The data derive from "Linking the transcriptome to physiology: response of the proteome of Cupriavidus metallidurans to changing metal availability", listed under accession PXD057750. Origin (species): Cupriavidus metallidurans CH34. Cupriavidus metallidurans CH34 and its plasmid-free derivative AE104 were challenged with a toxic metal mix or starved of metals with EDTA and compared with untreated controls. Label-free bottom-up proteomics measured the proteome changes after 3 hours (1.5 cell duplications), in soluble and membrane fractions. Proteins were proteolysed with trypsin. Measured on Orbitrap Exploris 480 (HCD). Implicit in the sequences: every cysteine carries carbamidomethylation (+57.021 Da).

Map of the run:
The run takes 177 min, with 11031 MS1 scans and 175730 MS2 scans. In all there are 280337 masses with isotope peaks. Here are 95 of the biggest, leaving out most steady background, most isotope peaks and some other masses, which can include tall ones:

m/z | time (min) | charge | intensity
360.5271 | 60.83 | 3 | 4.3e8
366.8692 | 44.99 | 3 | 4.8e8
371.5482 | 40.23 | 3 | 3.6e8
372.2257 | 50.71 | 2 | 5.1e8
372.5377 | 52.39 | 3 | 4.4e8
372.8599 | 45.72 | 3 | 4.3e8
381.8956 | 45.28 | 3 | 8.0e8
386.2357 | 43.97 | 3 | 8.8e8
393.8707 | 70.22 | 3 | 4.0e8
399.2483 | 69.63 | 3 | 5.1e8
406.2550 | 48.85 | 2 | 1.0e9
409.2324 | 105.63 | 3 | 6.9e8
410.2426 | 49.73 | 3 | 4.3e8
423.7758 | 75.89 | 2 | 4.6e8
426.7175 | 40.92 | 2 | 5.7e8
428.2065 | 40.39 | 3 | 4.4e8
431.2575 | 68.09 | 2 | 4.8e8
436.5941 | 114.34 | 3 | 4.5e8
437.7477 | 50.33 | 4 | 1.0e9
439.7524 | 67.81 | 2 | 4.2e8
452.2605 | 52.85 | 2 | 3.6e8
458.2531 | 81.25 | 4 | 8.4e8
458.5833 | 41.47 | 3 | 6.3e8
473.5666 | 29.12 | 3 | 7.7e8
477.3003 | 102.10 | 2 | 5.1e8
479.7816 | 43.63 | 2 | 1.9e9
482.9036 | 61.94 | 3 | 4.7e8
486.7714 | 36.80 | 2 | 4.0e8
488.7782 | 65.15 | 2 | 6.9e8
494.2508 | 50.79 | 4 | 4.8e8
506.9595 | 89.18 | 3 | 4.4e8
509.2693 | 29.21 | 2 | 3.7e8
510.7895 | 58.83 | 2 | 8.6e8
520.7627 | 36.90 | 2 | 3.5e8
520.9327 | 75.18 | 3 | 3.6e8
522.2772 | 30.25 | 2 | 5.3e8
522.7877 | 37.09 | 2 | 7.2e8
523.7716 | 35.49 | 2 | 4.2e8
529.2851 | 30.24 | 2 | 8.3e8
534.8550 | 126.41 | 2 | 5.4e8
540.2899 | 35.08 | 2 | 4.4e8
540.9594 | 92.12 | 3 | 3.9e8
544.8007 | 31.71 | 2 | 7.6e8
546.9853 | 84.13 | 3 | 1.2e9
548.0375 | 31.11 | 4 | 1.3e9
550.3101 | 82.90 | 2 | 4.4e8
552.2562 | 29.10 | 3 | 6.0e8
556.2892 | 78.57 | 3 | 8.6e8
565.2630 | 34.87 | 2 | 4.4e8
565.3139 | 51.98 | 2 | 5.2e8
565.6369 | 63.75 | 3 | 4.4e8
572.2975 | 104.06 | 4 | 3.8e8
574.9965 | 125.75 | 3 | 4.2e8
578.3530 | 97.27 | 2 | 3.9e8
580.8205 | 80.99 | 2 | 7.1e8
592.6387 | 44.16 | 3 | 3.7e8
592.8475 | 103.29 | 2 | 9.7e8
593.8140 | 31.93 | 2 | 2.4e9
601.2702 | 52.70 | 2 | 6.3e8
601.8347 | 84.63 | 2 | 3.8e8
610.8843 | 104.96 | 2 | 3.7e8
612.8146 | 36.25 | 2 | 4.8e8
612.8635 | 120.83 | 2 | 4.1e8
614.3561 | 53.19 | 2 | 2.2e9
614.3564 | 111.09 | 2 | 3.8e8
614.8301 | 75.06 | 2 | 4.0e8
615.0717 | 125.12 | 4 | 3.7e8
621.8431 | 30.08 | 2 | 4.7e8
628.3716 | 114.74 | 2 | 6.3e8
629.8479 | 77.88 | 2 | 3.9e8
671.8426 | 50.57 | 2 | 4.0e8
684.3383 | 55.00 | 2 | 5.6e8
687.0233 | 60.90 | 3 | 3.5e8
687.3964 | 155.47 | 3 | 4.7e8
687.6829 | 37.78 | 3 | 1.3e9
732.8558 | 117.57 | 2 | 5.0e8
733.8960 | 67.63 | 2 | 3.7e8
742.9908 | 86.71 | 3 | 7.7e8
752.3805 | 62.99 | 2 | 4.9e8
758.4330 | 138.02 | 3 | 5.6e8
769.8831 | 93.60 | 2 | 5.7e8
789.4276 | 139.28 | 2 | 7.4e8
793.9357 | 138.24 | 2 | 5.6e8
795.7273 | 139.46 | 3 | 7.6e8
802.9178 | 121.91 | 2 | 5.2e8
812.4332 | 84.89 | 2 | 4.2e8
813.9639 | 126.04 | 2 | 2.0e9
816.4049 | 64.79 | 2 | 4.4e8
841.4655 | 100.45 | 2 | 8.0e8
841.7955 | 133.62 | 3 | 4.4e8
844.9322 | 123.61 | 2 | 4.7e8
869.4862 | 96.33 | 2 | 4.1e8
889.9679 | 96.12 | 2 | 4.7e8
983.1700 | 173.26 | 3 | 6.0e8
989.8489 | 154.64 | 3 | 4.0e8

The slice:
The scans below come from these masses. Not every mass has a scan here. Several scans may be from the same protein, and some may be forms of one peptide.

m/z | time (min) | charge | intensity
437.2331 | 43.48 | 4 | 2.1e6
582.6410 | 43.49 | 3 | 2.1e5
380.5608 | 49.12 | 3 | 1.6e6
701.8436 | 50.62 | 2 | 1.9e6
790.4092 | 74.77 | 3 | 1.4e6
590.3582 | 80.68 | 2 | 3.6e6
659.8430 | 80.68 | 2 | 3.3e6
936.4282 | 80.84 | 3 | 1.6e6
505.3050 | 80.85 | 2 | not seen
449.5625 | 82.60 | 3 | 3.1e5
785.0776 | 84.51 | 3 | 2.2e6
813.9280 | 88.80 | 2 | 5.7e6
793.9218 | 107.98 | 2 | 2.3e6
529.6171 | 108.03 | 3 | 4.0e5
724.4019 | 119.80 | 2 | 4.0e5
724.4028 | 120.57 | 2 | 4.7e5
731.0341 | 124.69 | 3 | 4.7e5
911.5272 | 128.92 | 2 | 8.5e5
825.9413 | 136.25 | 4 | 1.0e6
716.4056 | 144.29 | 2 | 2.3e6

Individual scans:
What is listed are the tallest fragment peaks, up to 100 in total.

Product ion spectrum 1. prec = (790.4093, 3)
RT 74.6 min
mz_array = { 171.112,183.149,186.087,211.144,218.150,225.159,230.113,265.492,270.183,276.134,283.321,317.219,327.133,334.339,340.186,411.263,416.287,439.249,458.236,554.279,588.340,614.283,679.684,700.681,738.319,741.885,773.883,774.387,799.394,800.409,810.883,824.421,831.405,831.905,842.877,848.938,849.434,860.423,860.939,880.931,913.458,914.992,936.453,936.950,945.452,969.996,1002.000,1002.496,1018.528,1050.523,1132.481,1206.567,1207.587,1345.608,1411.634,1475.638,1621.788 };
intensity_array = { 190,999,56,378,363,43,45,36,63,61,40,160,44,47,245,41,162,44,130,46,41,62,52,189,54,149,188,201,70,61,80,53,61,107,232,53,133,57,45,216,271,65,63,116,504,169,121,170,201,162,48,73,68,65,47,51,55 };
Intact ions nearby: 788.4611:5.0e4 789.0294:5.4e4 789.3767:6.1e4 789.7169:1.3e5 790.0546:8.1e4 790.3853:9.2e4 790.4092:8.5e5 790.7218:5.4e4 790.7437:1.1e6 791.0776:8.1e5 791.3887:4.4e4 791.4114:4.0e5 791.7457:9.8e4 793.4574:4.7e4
Ranking:
1. LGVPIEVDNRPGASGTM(+15.99)AGDVVAK - 90%
Protein: Extra-cytoplasmic Solute Receptor (bug, Q1LI94)
Marked peaks:
- 945.452: y19(2+)
- 218.150: y2
- 913.458: y19-CH4SO(2+)
- 340.186: internal PIE
- 880.931: y18(2+)
- 774.387: y16(2+)+i
- 1018.528: y21-CH4SO(2+)
- 171.112: b2
- 700.681: y21(3+)
- 773.883: y16(2+)
- 1002.496: y20(2+)+i
- 969.996: y20-CH4SO(2+)
- 1050.523: y21(2+)
- 416.287: y4
- 317.219: y3
- 741.885: y16-CH4SO(2+)
- 1002.000: y20(2+)
- 936.950: y19-NH3(2+)
- 831.905: y17(2+)+i
- 270.183: b3
- 936.453: y19-H2O(2+)
- 831.405: y17(2+)
- 848.938: y18-CH4SO(2+)
- 554.279: internal PIEVD
- 588.340: y6

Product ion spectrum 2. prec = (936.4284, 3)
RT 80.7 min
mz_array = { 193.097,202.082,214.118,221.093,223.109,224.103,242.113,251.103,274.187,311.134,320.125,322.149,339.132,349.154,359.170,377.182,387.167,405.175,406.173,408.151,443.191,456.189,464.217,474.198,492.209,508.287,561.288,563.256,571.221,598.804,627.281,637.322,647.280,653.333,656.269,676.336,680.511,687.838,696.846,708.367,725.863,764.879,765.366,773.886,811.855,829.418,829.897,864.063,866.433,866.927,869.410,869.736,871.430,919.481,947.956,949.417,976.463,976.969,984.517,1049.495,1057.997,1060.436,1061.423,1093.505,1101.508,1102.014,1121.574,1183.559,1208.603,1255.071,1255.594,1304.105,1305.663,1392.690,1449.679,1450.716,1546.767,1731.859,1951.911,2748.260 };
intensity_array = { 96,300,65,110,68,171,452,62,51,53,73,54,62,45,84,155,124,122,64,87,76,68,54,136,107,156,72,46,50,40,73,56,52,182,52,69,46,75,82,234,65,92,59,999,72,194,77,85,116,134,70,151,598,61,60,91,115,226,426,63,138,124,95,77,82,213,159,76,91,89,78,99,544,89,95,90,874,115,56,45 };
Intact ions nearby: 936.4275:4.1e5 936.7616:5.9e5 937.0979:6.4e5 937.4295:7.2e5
Ranking:
1. SNPGSYSYGYGQPGSPSHLYAEYAVR - 99%
Protein: Extra-cytoplasmic Solute Receptor (bug, Q1LI94)
Marked peaks:
- 773.886: y14(2+)
- 1546.767: y14
- 871.430: y7
- 1305.663: y11
- 242.113: internal PGS
- 984.517: y8
- 202.082: b2
- 708.367: y6
- 976.969: y18(2+)+i
- 653.333: y11(2+)
- 224.103: internal PGS-H2O
- 1121.574: y9
- 508.287: y4
- 1057.997: y19(2+)
- 405.175: internal PGSY
- 866.433: y16(2+)
- 1731.859: y16
- 976.463: y18(2+)
- 221.093: internal YG
- 492.209: internal PGSYS
- 193.097: internal YG-CO
- 764.879: y14-H2O(2+)
- 1208.603: y10
- 1392.690: y12
- 1255.071: y23(2+)
- 696.846: y12(2+)
- 1101.508: y20(2+)
- 443.191: b5
- 687.838: y12-H2O(2+)
- 561.288: y9(2+)
- 223.109: internal SY-CO
- 406.173: internal GYGQ
- 1049.495: y19-NH3(2+)
- 251.103: internal SY
- 339.132: b4-NH3
- 947.956: y17(2+)
- 765.366: y14-NH3(2+)
- 1951.911: y18
- 637.322: y5
- 322.149: internal PSH
- 274.187: y2
- 563.256: internal PGSPSH

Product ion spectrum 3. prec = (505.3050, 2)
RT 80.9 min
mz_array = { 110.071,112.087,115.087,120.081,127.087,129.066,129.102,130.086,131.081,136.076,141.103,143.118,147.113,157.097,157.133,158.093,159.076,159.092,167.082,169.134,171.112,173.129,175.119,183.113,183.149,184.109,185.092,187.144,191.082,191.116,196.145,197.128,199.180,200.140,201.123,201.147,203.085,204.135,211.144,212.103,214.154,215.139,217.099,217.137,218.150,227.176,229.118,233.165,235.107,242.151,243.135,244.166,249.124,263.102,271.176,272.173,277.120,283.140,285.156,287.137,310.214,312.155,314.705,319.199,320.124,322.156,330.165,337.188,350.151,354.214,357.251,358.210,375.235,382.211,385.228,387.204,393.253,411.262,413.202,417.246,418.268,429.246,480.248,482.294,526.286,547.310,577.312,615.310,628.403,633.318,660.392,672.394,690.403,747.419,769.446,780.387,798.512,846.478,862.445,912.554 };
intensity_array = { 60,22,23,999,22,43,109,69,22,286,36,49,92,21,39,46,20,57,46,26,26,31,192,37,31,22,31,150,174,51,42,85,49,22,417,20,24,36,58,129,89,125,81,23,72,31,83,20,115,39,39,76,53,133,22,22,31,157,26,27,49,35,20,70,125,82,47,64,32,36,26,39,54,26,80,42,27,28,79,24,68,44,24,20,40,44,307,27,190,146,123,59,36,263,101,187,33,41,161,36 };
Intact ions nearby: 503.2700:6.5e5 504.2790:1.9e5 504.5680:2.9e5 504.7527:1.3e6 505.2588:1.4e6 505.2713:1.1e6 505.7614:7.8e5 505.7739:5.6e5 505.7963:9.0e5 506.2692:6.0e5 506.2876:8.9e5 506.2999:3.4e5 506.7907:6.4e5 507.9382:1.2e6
Ranking:
1. PNAVPLVTAK - 99%
Protein: Extra-cytoplasmic Solute Receptor (bug, Q1LI94)
Marked peaks:
- 201.123: y2-NH3
- 628.403: y6
- 283.140: b3
- 212.103: b2
- 129.102: y1-H2O
- 147.113: y1
- 218.150: y2
- 319.199: y3
- 130.086: y1-NH3
- 418.268: y4
- 846.478: b9-NH3
- 354.214: a4
- 912.554: y9
- 798.512: y8
- 382.211: b4
- 200.140: y2-H2O
- 184.109: a2
- 314.705: y6(2+)

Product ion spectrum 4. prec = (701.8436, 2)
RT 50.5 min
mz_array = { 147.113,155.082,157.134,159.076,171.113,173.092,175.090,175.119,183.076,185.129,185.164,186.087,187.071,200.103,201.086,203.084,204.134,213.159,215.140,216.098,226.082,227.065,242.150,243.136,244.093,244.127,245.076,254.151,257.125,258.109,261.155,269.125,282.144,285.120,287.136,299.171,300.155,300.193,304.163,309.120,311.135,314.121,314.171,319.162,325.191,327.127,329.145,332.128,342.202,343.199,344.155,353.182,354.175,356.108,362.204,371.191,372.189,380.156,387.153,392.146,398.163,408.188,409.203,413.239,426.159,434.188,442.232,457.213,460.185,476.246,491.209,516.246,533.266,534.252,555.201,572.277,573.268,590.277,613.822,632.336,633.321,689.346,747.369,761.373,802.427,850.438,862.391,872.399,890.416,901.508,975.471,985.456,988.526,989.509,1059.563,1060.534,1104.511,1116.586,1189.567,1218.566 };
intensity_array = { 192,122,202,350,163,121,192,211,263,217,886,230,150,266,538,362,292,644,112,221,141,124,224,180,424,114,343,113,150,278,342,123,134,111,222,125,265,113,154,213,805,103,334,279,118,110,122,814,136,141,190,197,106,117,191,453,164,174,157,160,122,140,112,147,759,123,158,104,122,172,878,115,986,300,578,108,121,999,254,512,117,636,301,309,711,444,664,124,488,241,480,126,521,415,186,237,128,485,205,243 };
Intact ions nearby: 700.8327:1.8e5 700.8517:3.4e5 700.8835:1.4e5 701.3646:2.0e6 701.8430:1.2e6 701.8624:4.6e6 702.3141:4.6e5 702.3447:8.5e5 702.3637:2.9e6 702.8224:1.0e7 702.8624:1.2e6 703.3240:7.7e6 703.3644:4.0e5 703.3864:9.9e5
Ranking:
1. LANELDNVTEER - 90%
Protein: Extra-cytoplasmic Solute Receptor (bug, Q1LI94)
Marked peaks:
- 862.391: y7
- 975.471: y8
- 747.369: y6
- 534.252: y4
- 1218.566: y10
- 287.136: y2-NH3
- 185.129: b2
- 175.119: y1
- 157.134: a2
- 304.163: y2
- 282.144: b3-NH3
- 1104.511: y9
- 299.171: b3
- 633.321: y5
- 516.246: y4-H2O
Probable second peptide in the scan: VLEAVEAVNDSQK/2 at m/z 701.37, with y1 147.113, b2 213.159, b3 342.202, y3 362.204, b4 413.239, y10 1060.534, y11 1189.567

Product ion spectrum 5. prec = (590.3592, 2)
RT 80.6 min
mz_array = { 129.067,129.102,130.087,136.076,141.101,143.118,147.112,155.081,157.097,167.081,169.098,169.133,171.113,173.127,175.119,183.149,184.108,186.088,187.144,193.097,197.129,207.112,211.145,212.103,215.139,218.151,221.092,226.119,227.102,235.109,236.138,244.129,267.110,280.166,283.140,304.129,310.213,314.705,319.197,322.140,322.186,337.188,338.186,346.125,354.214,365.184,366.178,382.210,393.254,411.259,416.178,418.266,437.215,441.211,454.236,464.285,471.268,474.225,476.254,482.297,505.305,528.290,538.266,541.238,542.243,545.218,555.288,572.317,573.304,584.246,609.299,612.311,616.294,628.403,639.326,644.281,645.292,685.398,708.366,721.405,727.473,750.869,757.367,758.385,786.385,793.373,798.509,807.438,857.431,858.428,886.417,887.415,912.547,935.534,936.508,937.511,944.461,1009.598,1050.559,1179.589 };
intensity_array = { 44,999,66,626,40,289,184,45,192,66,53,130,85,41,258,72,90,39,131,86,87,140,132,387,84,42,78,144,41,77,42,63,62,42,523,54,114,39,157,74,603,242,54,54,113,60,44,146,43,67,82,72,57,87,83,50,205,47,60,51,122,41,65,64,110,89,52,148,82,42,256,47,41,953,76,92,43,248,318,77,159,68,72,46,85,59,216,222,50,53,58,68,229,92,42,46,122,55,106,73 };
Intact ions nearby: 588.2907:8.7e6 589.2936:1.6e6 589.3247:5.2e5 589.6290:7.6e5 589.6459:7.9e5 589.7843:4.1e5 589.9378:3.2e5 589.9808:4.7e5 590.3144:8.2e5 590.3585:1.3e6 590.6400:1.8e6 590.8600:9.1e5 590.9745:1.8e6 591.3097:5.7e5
Against scan 3, the neutral mass is about 170.11 Da heavier. Shared peaks include scan 3's y1, y2, y3, y4, y6, y6(2+), y8 and y9. Shifted by that mass: scan 3's b2 to 382.210 (b4 here).
Ranking:
1. GLPNAVPLVTAK - 99%
Protein: Extra-cytoplasmic Solute Receptor (bug, Q1LI94)
Marked peaks:
- 129.102: y1-H2O
- 628.403: y6
- 283.140: internal PNA
- 143.118: a2
- 912.547: y9
- 798.509: y8
- 147.112: y1
- 727.473: y7
- 319.197: y3
- 382.210: b4
- 505.305: y10(2+)
- 310.213: internal VPL
- 354.214: a4
- 171.113: b2
- 418.266: y4
- 411.259: internal PLVT
- 130.087: y1-NH3
- 365.184: b4-NH3
- 1009.598: y10
- 482.297: internal PLVTA
- 218.151: y2
- 314.705: y6(2+)
Probable second peptide in the scan: GVLGYTEDKVVATDFR/3 at m/z 590.64, with b2 157.097, y1 175.119, y2 322.186, y3 437.215, y5 609.299, y6 708.366, y7 807.438, y8 935.534, y9 1050.559

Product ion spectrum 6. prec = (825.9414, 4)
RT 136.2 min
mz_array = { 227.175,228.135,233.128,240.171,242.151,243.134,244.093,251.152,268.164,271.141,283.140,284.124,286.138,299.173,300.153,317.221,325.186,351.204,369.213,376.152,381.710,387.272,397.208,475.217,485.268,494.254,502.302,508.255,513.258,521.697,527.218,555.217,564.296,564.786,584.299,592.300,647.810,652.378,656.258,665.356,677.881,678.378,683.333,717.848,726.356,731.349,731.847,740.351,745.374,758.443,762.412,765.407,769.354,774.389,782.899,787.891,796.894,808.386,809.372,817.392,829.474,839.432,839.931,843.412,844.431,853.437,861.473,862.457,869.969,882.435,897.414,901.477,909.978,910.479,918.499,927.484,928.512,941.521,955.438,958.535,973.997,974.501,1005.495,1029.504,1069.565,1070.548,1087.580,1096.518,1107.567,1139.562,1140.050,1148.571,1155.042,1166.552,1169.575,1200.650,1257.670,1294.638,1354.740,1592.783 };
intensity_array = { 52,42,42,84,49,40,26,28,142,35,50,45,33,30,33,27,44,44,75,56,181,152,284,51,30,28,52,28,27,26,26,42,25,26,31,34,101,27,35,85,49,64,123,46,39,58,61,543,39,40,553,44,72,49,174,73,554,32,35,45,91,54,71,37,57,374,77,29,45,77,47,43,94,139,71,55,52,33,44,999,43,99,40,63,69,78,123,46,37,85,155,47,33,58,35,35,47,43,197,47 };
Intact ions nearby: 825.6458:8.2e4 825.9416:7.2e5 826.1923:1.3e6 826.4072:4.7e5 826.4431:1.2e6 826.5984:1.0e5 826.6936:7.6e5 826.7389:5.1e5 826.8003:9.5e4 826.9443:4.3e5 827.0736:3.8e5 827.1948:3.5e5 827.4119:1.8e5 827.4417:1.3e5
Ranking:
1. ASSDGHTLLFHQANILIQPGLEPVPYDVIR - 99%
Protein: Extra-cytoplasmic Solute Receptor (bug, Q1LI94)
Marked peaks:
- 958.535: y8
- 796.894: b15(2+)
- 762.412: y6
- 740.351: b14(2+)
- 853.437: b16(2+)
- 397.208: internal PGLE
- 1354.740: y12
- 381.710: y6(2+)
- 387.272: y3
- 268.164: internal PGL
- 910.479: b17(2+)+i
- 683.333: b13(2+)
- 1087.580: y9
- 647.810: b12(2+)
- 909.978: b17(2+)
- 665.356: y5
- 1070.548: y9-NH3
- 861.473: y7
- 882.435: b9
- 787.891: b15-H2O(2+)
- 769.354: b8
- 1069.565: y9-H2O
- 678.378: y12(2+)+i
- 1029.504: b10
- 731.847: b14-NH3(2+)
- 731.349: b14-H2O(2+)
- 1166.552: b11
- 844.431: b16-H2O(2+)
- 376.152: internal PYD
- 227.175: internal LL
- 502.302: y4
- 475.217: internal VPYD
- 283.140: internal QPG
- 677.881: y12(2+)
- 242.151: internal IQ
- 1592.783: b15
- 1148.571: b11-H2O
- 1257.670: y11
- 901.477: b17-NH3(2+)
- 1294.638: b12
- 973.997: b18(2+)
- 228.135: internal NI
- 555.217: b6
- 243.134: internal LE
- 745.374: y6-NH3
- 1107.567: b21(2+)
- 656.258: b7
- 1200.650: y10
- 300.153: internal GLE
- 941.521: y8-NH3
- 485.268: y4-NH3
- 299.173: internal ANI
- 527.218: a6

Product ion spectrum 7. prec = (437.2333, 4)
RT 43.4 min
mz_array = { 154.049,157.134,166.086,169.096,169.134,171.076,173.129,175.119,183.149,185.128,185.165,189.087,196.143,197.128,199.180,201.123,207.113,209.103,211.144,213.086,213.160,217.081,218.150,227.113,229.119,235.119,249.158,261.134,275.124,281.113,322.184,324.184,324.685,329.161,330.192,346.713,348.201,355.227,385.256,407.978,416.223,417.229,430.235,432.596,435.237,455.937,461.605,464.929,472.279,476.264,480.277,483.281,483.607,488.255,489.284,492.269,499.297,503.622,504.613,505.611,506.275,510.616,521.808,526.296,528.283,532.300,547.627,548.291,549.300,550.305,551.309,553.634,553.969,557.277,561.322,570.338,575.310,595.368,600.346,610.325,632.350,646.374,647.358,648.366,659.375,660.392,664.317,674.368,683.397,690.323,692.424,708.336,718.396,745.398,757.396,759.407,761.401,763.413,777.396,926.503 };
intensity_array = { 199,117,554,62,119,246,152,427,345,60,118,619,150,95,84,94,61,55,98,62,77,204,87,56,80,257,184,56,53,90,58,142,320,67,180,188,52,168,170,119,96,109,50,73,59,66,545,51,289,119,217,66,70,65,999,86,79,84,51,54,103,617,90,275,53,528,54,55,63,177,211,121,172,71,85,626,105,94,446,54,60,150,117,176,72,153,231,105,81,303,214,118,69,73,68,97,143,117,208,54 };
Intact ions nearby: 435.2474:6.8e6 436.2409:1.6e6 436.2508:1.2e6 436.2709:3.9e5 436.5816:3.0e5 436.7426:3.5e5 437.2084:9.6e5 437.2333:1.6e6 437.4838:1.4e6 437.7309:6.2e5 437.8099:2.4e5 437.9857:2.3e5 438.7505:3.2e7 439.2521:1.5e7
Ranking:
1. SEM(+15.99)SRPVSFPARPIR - 98%
Protein: Extra-cytoplasmic Solute Receptor (bug, Q1LI94)
Marked peaks:
- 570.338: y10(2+)
- 189.087: a2
- 510.616: y13(3+)
- 461.605: y12(3+)
- 175.119: y1
- 472.279: y8(2+)
- 692.424: y6-NH3
- 777.396: b14-H2O(2+)
- 217.081: b2
- 346.713: y6-NH3(2+)
- 553.969: y14(3+)+i
- 385.256: y3
- 355.227: y6(2+)
- 553.634: y14(3+)
- 595.368: y5-NH3
- 521.808: y9(2+)
- 683.397: y12-NH3(2+)
- 432.596: y11(3+)
- 528.283: internal PVSFP

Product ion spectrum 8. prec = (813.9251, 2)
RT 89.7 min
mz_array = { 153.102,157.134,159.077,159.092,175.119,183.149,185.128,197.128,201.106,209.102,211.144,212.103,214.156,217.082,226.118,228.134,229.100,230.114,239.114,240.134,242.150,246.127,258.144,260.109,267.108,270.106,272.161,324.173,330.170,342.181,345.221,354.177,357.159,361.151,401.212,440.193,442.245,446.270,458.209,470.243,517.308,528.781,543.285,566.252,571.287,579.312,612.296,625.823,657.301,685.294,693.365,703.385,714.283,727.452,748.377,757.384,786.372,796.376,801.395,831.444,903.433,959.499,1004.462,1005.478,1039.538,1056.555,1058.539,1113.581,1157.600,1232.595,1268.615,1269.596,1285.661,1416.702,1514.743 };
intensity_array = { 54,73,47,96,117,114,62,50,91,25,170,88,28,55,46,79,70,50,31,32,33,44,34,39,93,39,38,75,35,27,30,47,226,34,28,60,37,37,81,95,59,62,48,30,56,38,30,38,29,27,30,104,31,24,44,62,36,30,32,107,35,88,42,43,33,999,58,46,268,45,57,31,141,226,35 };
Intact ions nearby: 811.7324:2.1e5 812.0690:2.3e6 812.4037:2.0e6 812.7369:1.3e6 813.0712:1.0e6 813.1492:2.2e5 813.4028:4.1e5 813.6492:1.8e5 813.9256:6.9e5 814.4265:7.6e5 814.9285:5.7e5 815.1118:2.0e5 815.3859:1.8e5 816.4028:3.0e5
Ranking:
1. LPMQTPQQWATAVR - 99%
Protein: Extra-cytoplasmic Solute Receptor (bug, Q1LI94)
Marked peaks:
- 1056.555: y9
- 1157.600: y10
- 357.159: internal PMQ
- 1416.702: y12
- 211.144: b2
- 1285.661: y11
- 175.119: y1
- 183.149: a2
- 831.444: y7
- 703.385: y6
- 159.092: imm W
- 470.243: b4
- 201.106: internal PM-CO
- 212.103: internal QT-H2O
- 959.499: y8
- 458.209: internal PMQT
- 324.173: b3-H2O
- 229.100: internal PM
- 757.384: y13(2+)
- 528.781: y9(2+)
- 517.308: y5
- 571.287: b5
- 230.114: internal QT
- 354.177: internal PQQ
- 226.118: internal PQ
- 748.377: y13-H2O(2+)
- 272.161: internal TAV
- 579.312: y10(2+)
- 446.270: y4
- 442.245: a4
- 361.151: internal MQT
- 1039.538: y9-NH3
- 345.221: y3
- 342.181: b3

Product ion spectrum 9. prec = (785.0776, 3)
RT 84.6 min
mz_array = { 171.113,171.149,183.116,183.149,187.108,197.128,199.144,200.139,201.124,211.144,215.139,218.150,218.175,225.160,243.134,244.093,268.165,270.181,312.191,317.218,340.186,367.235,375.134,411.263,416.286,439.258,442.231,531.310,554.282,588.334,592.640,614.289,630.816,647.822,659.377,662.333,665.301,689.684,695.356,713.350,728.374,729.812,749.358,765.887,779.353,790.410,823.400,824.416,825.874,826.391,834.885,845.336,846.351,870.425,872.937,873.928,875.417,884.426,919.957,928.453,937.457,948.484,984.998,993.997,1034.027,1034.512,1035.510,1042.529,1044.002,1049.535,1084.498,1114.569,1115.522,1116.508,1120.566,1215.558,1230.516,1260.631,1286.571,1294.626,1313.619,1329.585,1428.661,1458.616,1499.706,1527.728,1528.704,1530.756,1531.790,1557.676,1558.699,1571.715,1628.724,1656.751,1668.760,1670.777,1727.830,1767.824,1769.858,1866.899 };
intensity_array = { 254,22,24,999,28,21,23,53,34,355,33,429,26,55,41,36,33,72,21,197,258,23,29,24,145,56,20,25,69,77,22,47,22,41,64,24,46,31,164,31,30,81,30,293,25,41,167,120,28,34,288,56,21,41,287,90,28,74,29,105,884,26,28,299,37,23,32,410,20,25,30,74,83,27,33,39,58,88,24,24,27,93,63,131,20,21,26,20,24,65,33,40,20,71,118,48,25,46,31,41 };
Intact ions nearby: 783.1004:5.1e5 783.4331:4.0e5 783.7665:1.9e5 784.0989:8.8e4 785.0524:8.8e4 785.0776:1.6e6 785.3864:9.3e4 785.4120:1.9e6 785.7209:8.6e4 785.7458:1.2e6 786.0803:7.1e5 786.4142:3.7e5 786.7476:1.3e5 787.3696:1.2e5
Against scan 1, the neutral mass is about 16.00 Da lighter. Recurring here: scan 1's b2, b3, y2, y3, y4 and y6. Shifted by that mass, divided by the ion's charge: scan 1's y16(2+) to 765.887, y17(2+) to 823.400, y18(2+) to 872.937, y19(2+) to 937.457, y20(2+) to 993.997.
Ranking:
1. LGVPIEVDNRPGASGTMAGDVVAK - 99%
Protein: Extra-cytoplasmic Solute Receptor (bug, Q1LI94)
Marked peaks:
- 183.149: internal PI-CO
- 937.457: y19(2+)
- 218.150: y2
- 1042.529: y21(2+)
- 211.144: internal PI
- 993.997: y20(2+)
- 765.887: y16(2+)
- 872.937: y18(2+)
- 340.186: internal PIE
- 171.113: b2
- 317.218: y3
- 823.400: y17(2+)
- 695.356: y21(3+)
- 416.286: y4
- 928.453: y19-H2O(2+)
- 1260.631: y14
- 588.334: y6
- 270.181: b3
- 554.282: internal PIEVD
- 659.377: y7
- 439.258: internal VPIE
- 200.139: y2-H2O
- 790.410: y8
- 243.134: internal IE
- 244.093: internal AGD
- 201.124: y2-NH3
- 1120.566: y23(2+)
- 215.139: internal IE-CO
- 1035.510: y11
- 728.374: y22(3+)
- 375.134: internal MAGD
- 984.998: y20-H2O(2+)
- 948.484: y10
- 1727.830: y18-NH3
- 531.310: y5
- 367.235: b4
- 199.144: internal VV
- 171.149: internal VV-CO
- 630.816: y14(2+)
- 197.128: internal VP
- 1530.756: y16

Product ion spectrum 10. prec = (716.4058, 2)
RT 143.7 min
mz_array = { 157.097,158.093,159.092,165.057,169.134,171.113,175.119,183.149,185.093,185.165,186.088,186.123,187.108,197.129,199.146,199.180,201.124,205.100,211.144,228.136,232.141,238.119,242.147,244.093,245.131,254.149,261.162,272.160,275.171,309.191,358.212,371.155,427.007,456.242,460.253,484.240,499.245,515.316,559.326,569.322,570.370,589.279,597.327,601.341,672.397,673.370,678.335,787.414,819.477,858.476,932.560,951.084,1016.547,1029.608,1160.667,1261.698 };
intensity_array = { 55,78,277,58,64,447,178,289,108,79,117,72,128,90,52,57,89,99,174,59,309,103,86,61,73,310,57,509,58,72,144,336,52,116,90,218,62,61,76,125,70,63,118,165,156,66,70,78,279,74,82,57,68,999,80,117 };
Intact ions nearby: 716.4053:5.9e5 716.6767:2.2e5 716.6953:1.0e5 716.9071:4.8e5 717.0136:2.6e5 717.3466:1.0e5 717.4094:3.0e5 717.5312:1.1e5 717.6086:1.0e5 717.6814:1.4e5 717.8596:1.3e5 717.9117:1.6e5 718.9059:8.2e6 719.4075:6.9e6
Ranking:
1. VATMPLFLVIDGR - 99%
Protein: Extra-cytoplasmic Solute Receptor (bug, Q1LI94)
Marked peaks:
- 1029.608: y9
- 272.160: b3
- 171.113: b2
- 254.149: b3-H2O
- 232.141: y2
- 183.149: internal PL-CO
- 819.477: y7
- 175.119: y1
- 211.144: internal PL
- 672.397: y6
- 358.212: internal PLF
- 1261.698: y11
- 460.253: y4
- 932.560: y8
- 1160.667: y10
- 158.093: y1-NH3
- 559.326: y5
- 570.370: internal PLFLV
- 515.316: y9(2+)
- 261.162: internal LF

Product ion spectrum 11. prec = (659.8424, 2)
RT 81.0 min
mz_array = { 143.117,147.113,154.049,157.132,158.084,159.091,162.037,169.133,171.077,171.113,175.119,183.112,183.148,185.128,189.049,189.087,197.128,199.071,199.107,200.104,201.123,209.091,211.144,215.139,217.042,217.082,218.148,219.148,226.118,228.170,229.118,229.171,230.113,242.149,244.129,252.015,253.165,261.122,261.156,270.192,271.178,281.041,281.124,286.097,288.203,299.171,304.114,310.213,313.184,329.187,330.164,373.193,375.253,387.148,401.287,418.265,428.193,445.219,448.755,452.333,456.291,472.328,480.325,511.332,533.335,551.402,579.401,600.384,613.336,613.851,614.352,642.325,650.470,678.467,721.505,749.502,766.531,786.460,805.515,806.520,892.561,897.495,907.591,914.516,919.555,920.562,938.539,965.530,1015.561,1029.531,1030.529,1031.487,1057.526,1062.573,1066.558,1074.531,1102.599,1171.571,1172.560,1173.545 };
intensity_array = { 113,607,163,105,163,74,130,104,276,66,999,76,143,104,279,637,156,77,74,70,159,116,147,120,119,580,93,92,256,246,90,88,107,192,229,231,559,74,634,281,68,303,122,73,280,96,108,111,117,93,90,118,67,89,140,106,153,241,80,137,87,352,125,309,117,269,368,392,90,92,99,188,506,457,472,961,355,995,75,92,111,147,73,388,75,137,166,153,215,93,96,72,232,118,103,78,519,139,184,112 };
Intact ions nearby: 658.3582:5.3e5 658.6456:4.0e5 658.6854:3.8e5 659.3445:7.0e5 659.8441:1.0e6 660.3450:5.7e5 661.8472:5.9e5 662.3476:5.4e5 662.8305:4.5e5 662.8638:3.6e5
Ranking:
1. SESTQWQAILR - 99%
Protein: Extra-cytoplasmic Solute Receptor (bug, Q1LI94)
Marked peaks:
- 175.119: y1
- 786.460: y6
- 189.087: a2
- 217.082: b2
- 1102.599: y9
- 600.384: y5
- 914.516: y7
- 472.328: y4
- 270.192: y2-H2O
- 288.203: y2
- 1015.561: y8
- 897.495: y7-NH3
- 401.287: y3
- 313.184: internal QAI
- 304.114: b3
- 387.148: b4-H2O
- 199.071: b2-H2O
- 159.091: imm W
- 1031.487: b9
- 271.178: y2-NH3

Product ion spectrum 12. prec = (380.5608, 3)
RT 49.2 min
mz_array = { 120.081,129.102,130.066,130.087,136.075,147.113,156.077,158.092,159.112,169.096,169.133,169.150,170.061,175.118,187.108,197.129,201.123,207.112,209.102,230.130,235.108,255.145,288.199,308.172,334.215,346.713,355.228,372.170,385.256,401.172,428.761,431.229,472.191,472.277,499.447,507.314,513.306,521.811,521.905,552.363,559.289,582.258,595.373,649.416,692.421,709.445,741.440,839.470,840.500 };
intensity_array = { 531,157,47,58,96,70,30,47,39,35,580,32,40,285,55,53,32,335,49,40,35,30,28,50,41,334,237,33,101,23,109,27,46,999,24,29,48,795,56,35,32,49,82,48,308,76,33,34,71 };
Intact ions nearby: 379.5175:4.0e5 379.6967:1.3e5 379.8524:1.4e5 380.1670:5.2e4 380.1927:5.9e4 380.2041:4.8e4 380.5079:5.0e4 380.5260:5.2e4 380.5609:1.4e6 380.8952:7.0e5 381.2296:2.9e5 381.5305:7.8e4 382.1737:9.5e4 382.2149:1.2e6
Against scan 7, the neutral mass is about 606.24 Da lighter. Recurring here: that scan's y1, y3, y6(2+), y8(2+) and y9(2+).
Ranking:
1. PVSFPARPIR - 99%
Protein: Extra-cytoplasmic Solute Receptor (bug, Q1LI94)
Marked peaks:
- 472.277: y8(2+)
- 521.811: y9(2+)
- 169.133: a2
- 120.081: imm F
- 207.112: internal SF-CO
- 346.713: y6-NH3(2+)
- 692.421: y6-NH3
- 175.118: y1
- 355.228: y6(2+)
- 428.761: y7(2+)
- 385.256: y3
- 595.373: y5-NH3
- 709.445: y6
- 187.108: internal VS
- 197.129: b2
- 158.092: y1-NH3
- 159.112: internal VS-CO
- 235.108: internal SF
- 169.096: internal PA
- 288.199: y2
- 431.229: b4

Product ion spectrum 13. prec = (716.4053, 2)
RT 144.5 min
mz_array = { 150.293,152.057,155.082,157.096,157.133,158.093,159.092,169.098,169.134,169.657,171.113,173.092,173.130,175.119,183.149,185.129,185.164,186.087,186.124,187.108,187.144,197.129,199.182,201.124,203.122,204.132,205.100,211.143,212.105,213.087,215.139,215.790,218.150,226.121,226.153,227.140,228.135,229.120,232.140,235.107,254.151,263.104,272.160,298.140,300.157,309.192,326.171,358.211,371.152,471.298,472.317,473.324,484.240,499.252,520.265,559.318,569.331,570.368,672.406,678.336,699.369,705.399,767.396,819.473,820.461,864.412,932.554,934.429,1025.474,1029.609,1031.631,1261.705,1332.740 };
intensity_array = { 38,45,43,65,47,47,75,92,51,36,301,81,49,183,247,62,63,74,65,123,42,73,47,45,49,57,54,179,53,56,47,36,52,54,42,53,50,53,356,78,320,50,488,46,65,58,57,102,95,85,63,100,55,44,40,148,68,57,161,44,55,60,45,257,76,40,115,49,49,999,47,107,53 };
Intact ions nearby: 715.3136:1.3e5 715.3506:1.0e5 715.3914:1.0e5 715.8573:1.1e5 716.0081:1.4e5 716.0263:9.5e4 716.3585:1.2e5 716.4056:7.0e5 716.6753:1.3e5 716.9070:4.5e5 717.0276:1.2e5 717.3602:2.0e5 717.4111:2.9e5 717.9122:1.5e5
The same precursor as scan 10. Recurring here: that scan's y1, y2, y5, y6, y7, y8, y9 and y11.
Ranking:
1. VATMPLFLVIDGR - 99%
Protein: Extra-cytoplasmic Solute Receptor (bug, Q1LI94)
Marked peaks:
- 1029.609: y9
- 272.160: b3
- 232.140: y2
- 254.151: b3-H2O
- 171.113: b2
- 819.473: y7
- 183.149: internal PL-CO
- 175.119: y1
- 211.143: internal PL
- 672.406: y6
- 559.318: y5
- 932.554: y8
- 1261.705: y11
- 358.211: internal PLF
- 471.298: internal PLFL
- 173.092: internal AT
- 570.368: internal PLFLV
- 1332.740: y12
- 229.120: internal ID
- 158.093: y1-NH3
- 201.124: internal ID-CO
- 155.082: internal AT-H2O

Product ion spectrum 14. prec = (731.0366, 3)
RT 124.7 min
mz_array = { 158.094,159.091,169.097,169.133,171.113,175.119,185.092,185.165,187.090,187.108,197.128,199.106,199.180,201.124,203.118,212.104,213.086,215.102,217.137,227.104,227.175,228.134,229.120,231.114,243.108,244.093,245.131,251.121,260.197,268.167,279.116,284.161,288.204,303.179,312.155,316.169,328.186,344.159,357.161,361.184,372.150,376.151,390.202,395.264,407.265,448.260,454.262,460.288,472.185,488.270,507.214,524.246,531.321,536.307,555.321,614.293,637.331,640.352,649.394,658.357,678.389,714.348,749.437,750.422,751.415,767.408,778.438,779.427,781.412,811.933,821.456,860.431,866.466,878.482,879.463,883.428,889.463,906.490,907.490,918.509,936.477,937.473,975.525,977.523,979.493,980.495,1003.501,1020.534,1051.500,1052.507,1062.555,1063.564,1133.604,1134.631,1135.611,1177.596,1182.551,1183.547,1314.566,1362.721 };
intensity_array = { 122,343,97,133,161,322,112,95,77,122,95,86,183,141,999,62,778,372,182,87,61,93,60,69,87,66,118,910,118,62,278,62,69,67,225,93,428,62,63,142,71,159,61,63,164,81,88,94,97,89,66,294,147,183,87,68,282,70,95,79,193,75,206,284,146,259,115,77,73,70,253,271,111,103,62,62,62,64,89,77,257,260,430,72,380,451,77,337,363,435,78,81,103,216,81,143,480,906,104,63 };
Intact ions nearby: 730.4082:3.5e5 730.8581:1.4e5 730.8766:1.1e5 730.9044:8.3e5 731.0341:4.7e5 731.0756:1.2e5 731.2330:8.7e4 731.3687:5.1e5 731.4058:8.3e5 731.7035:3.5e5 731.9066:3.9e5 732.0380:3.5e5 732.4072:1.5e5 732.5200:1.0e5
Ranking:
1. MLAAGLTPMQDSPEAFATAIR - 90%
Protein: Extra-cytoplasmic Solute Receptor (bug, Q1LI94)
Marked peaks:
- 975.525: y9
- 175.119: y1
- 749.437: y7
- 678.389: y6
- 217.137: a2
- 531.321: y5
- 1177.596: y11
- 158.094: y1-NH3
- 245.131: b2
- 878.482: y8
- 460.288: y4
- 316.169: b3
- 488.270: y9(2+)
- 1063.564: y10+i
- 658.357: b7
- 1062.555: y10
- 640.352: b7-H2O
- 288.204: y2
Probable second peptide in the scan: VDLLNQEIEFLK/2 at m/z 730.90, with b2 215.102, y2 260.197, b3 328.186, y3 407.265, y4 536.307, y5 649.394, y6 778.438, y7 906.490, y8 1020.534

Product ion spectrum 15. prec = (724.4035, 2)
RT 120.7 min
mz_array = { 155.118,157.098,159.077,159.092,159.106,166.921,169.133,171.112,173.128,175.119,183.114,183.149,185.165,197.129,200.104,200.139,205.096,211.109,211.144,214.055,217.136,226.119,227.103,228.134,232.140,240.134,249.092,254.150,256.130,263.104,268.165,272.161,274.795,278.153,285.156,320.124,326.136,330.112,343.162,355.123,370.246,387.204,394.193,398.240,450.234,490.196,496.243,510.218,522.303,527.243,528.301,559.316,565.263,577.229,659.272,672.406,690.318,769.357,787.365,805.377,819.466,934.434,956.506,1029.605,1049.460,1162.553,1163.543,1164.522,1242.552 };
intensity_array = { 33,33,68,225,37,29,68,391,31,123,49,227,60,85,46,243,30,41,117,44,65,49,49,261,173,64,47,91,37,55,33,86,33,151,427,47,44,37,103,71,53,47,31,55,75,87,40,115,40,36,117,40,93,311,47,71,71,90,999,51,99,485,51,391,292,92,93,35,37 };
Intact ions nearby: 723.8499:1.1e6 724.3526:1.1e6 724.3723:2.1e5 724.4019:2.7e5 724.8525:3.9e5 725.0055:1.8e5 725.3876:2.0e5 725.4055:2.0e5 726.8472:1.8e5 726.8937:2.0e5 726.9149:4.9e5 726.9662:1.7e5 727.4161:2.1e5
Against scan 10, the neutral mass is about 16.00 Da heavier. The peaks in common include that scan's b2, b3, y1, y2, y5, y6, y7 and y9.
Ranking:
1. VATM(+15.99)PLFLVIDGR - 99%
Protein: Extra-cytoplasmic Solute Receptor (bug, Q1LI94)
Marked peaks:
- 1029.605: y9
- 171.112: b2
- 232.140: y2
- 175.119: y1
- 819.466: y7
- 254.150: b3-H2O
- 272.161: b3
- 672.406: y6
- 559.316: y5

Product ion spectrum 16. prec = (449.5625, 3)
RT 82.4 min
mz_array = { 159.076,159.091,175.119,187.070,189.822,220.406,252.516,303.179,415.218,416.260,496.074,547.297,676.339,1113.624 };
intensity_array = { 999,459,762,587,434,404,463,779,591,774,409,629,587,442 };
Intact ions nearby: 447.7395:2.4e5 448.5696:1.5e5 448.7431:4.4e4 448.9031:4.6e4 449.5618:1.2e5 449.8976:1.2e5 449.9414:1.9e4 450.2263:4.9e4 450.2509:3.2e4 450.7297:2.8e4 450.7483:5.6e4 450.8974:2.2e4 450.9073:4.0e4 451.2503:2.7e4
Ranking:
1. GESAVVQEMLAGR - 98%
Protein: Extra-cytoplasmic Solute Receptor (bug, Q1LI94)
Marked peaks:
- 159.076: a2
- 303.179: y3
- 416.260: y4
- 175.119: y1
- 547.297: y5
- 676.339: y6
- 187.070: b2

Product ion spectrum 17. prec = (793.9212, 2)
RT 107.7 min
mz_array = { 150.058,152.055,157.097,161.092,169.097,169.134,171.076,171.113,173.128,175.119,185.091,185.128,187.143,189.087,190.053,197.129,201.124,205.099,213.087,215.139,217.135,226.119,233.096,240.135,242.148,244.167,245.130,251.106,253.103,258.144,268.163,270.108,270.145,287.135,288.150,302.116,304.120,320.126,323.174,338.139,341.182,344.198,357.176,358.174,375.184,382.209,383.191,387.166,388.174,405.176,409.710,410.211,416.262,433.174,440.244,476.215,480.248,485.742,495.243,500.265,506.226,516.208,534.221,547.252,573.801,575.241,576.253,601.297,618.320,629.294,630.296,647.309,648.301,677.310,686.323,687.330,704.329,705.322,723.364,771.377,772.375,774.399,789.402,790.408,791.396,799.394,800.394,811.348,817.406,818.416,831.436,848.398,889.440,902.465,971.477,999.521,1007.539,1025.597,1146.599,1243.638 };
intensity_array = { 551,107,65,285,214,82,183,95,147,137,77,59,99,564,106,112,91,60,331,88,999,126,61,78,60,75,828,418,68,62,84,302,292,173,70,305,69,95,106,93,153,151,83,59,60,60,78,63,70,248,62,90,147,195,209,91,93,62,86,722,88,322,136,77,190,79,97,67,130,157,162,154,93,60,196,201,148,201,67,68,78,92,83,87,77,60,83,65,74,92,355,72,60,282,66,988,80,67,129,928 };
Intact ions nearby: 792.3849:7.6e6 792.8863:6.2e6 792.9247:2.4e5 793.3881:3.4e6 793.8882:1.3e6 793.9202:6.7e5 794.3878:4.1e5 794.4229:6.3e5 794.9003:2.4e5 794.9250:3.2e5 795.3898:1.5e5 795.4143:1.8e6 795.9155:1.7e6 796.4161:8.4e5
Ranking:
1. MIVPFPAGGVSDAVAR - 99%
Protein: Extra-cytoplasmic Solute Receptor (bug, Q1LI94)
Marked peaks:
- 217.135: a2
- 999.521: y11
- 1243.638: y13
- 245.130: b2
- 500.265: y11(2+)
- 831.436: y9
- 902.465: y10
- 573.801: y12(2+)
- 344.198: b3
- 416.262: y4
- 175.119: y1
- 618.320: y6
- 1146.599: y12
- 226.119: internal PAG
- 774.399: y8
- 357.176: internal DAVA
- 601.297: y6-NH3
- 382.209: internal PAGGV
- 242.148: internal AVA

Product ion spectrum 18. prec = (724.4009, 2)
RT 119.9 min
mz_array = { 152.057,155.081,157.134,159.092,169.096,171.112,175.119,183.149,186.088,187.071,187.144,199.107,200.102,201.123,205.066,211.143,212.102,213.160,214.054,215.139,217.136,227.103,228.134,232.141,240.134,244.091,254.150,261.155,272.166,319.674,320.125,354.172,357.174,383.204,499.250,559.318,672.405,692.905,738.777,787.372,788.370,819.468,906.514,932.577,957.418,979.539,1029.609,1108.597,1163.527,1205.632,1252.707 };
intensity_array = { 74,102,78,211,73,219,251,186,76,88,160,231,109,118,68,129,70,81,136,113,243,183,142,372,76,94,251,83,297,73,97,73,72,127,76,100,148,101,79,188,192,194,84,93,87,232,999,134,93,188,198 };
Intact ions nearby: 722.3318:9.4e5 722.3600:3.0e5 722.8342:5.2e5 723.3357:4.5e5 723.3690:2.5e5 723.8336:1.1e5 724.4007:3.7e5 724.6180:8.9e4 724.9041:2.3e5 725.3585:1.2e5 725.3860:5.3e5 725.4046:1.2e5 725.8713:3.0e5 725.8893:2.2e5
Same precursor as scan 15. Recurring here: that scan's b2, y1, y2, y5, y6, y7 and y9.
Ranking:
1. VATM(+15.99)PLFLVIDGR - 99%
Protein: Extra-cytoplasmic Solute Receptor (bug, Q1LI94)
Marked peaks:
- 1029.609: y9
- 232.141: y2
- 175.119: y1
- 254.150: b3-H2O
- 171.112: b2
- 819.468: y7
- 672.405: y6
- 559.318: y5
- 320.125: internal ATM(+15.99)

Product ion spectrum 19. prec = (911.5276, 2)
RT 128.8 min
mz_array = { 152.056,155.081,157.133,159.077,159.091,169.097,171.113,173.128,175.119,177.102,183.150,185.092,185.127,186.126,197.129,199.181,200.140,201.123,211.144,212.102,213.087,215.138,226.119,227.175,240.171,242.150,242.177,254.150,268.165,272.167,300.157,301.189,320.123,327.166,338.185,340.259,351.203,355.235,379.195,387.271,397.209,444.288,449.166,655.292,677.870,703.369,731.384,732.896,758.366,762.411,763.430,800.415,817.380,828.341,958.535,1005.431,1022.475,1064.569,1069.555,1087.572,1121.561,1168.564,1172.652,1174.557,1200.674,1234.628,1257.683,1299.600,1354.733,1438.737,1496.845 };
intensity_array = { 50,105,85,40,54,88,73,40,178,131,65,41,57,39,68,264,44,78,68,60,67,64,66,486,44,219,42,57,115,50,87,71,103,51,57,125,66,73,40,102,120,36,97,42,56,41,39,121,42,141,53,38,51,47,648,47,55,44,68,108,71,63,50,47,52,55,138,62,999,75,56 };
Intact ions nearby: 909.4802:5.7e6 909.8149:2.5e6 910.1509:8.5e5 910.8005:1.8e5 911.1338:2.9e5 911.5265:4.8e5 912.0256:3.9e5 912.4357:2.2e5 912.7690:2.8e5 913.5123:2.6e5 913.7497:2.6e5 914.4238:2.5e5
Compared with scan 6, this peptide measures about 1478.70 Da lighter. The peaks in common include that scan's y3, y6, y8, y9, y11, y12 and y12(2+).
Ranking:
1. ILIQPGLEPVPYDVIR - 99%
Protein: Extra-cytoplasmic Solute Receptor (bug, Q1LI94)
Marked peaks:
- 1354.733: y12
- 958.535: y8
- 227.175: b2
- 199.181: a2
- 242.150: internal IQ
- 175.119: y1
- 762.411: y6
- 1257.683: y11
- 340.259: b3
- 732.896: y13-H2O(2+)
- 397.209: internal PGLE
- 268.165: internal PGL
- 1087.572: y9
- 155.081: internal PG
- 387.271: y3
- 300.157: internal GLE
- 171.113: internal GL
- 355.235: internal LIQ
- 197.129: internal PV
- 226.119: internal QP
- 677.870: y12(2+)

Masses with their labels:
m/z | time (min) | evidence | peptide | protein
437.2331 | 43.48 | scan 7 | SEM(+15.99)SRPVSFPARPIR | bug
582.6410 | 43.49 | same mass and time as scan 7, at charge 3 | SEM(+15.99)SRPVSFPARPIR | bug
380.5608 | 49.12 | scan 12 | PVSFPARPIR | bug
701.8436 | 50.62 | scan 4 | LANELDNVTEER | bug
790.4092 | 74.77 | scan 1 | LGVPIEVDNRPGASGTM(+15.99)AGDVVAK | bug
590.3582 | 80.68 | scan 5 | GLPNAVPLVTAK | bug
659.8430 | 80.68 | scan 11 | SESTQWQAILR | bug
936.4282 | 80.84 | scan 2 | SNPGSYSYGYGQPGSPSHLYAEYAVR | bug
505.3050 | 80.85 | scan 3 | PNAVPLVTAK | bug
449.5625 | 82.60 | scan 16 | GESAVVQEMLAGR | bug
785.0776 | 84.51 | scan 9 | LGVPIEVDNRPGASGTMAGDVVAK | bug
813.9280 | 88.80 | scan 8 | LPMQTPQQWATAVR | bug
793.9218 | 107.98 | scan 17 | MIVPFPAGGVSDAVAR | bug
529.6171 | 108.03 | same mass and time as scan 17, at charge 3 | MIVPFPAGGVSDAVAR | bug
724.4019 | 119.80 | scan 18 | VATM(+15.99)PLFLVIDGR | bug
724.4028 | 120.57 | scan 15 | VATM(+15.99)PLFLVIDGR | bug
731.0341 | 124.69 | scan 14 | MLAAGLTPMQDSPEAFATAIR | bug
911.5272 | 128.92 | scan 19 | ILIQPGLEPVPYDVIR | bug
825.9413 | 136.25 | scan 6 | ASSDGHTLLFHQANILIQPGLEPVPYDVIR | bug
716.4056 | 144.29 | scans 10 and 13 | VATMPLFLVIDGR | bug

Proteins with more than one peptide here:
- Scans 1, 2, 3, 4, 5, 6, 7, 8, 9, 10, 11, 12, 13, 14, 15, 16, 17, 18 and 19: 15 peptides of Extra-cytoplasmic Solute Receptor (bug, Q1LI94). These scans cover residues 68-98, 108-161, 169-246, 316-327 and 333-364 of its 372 residues.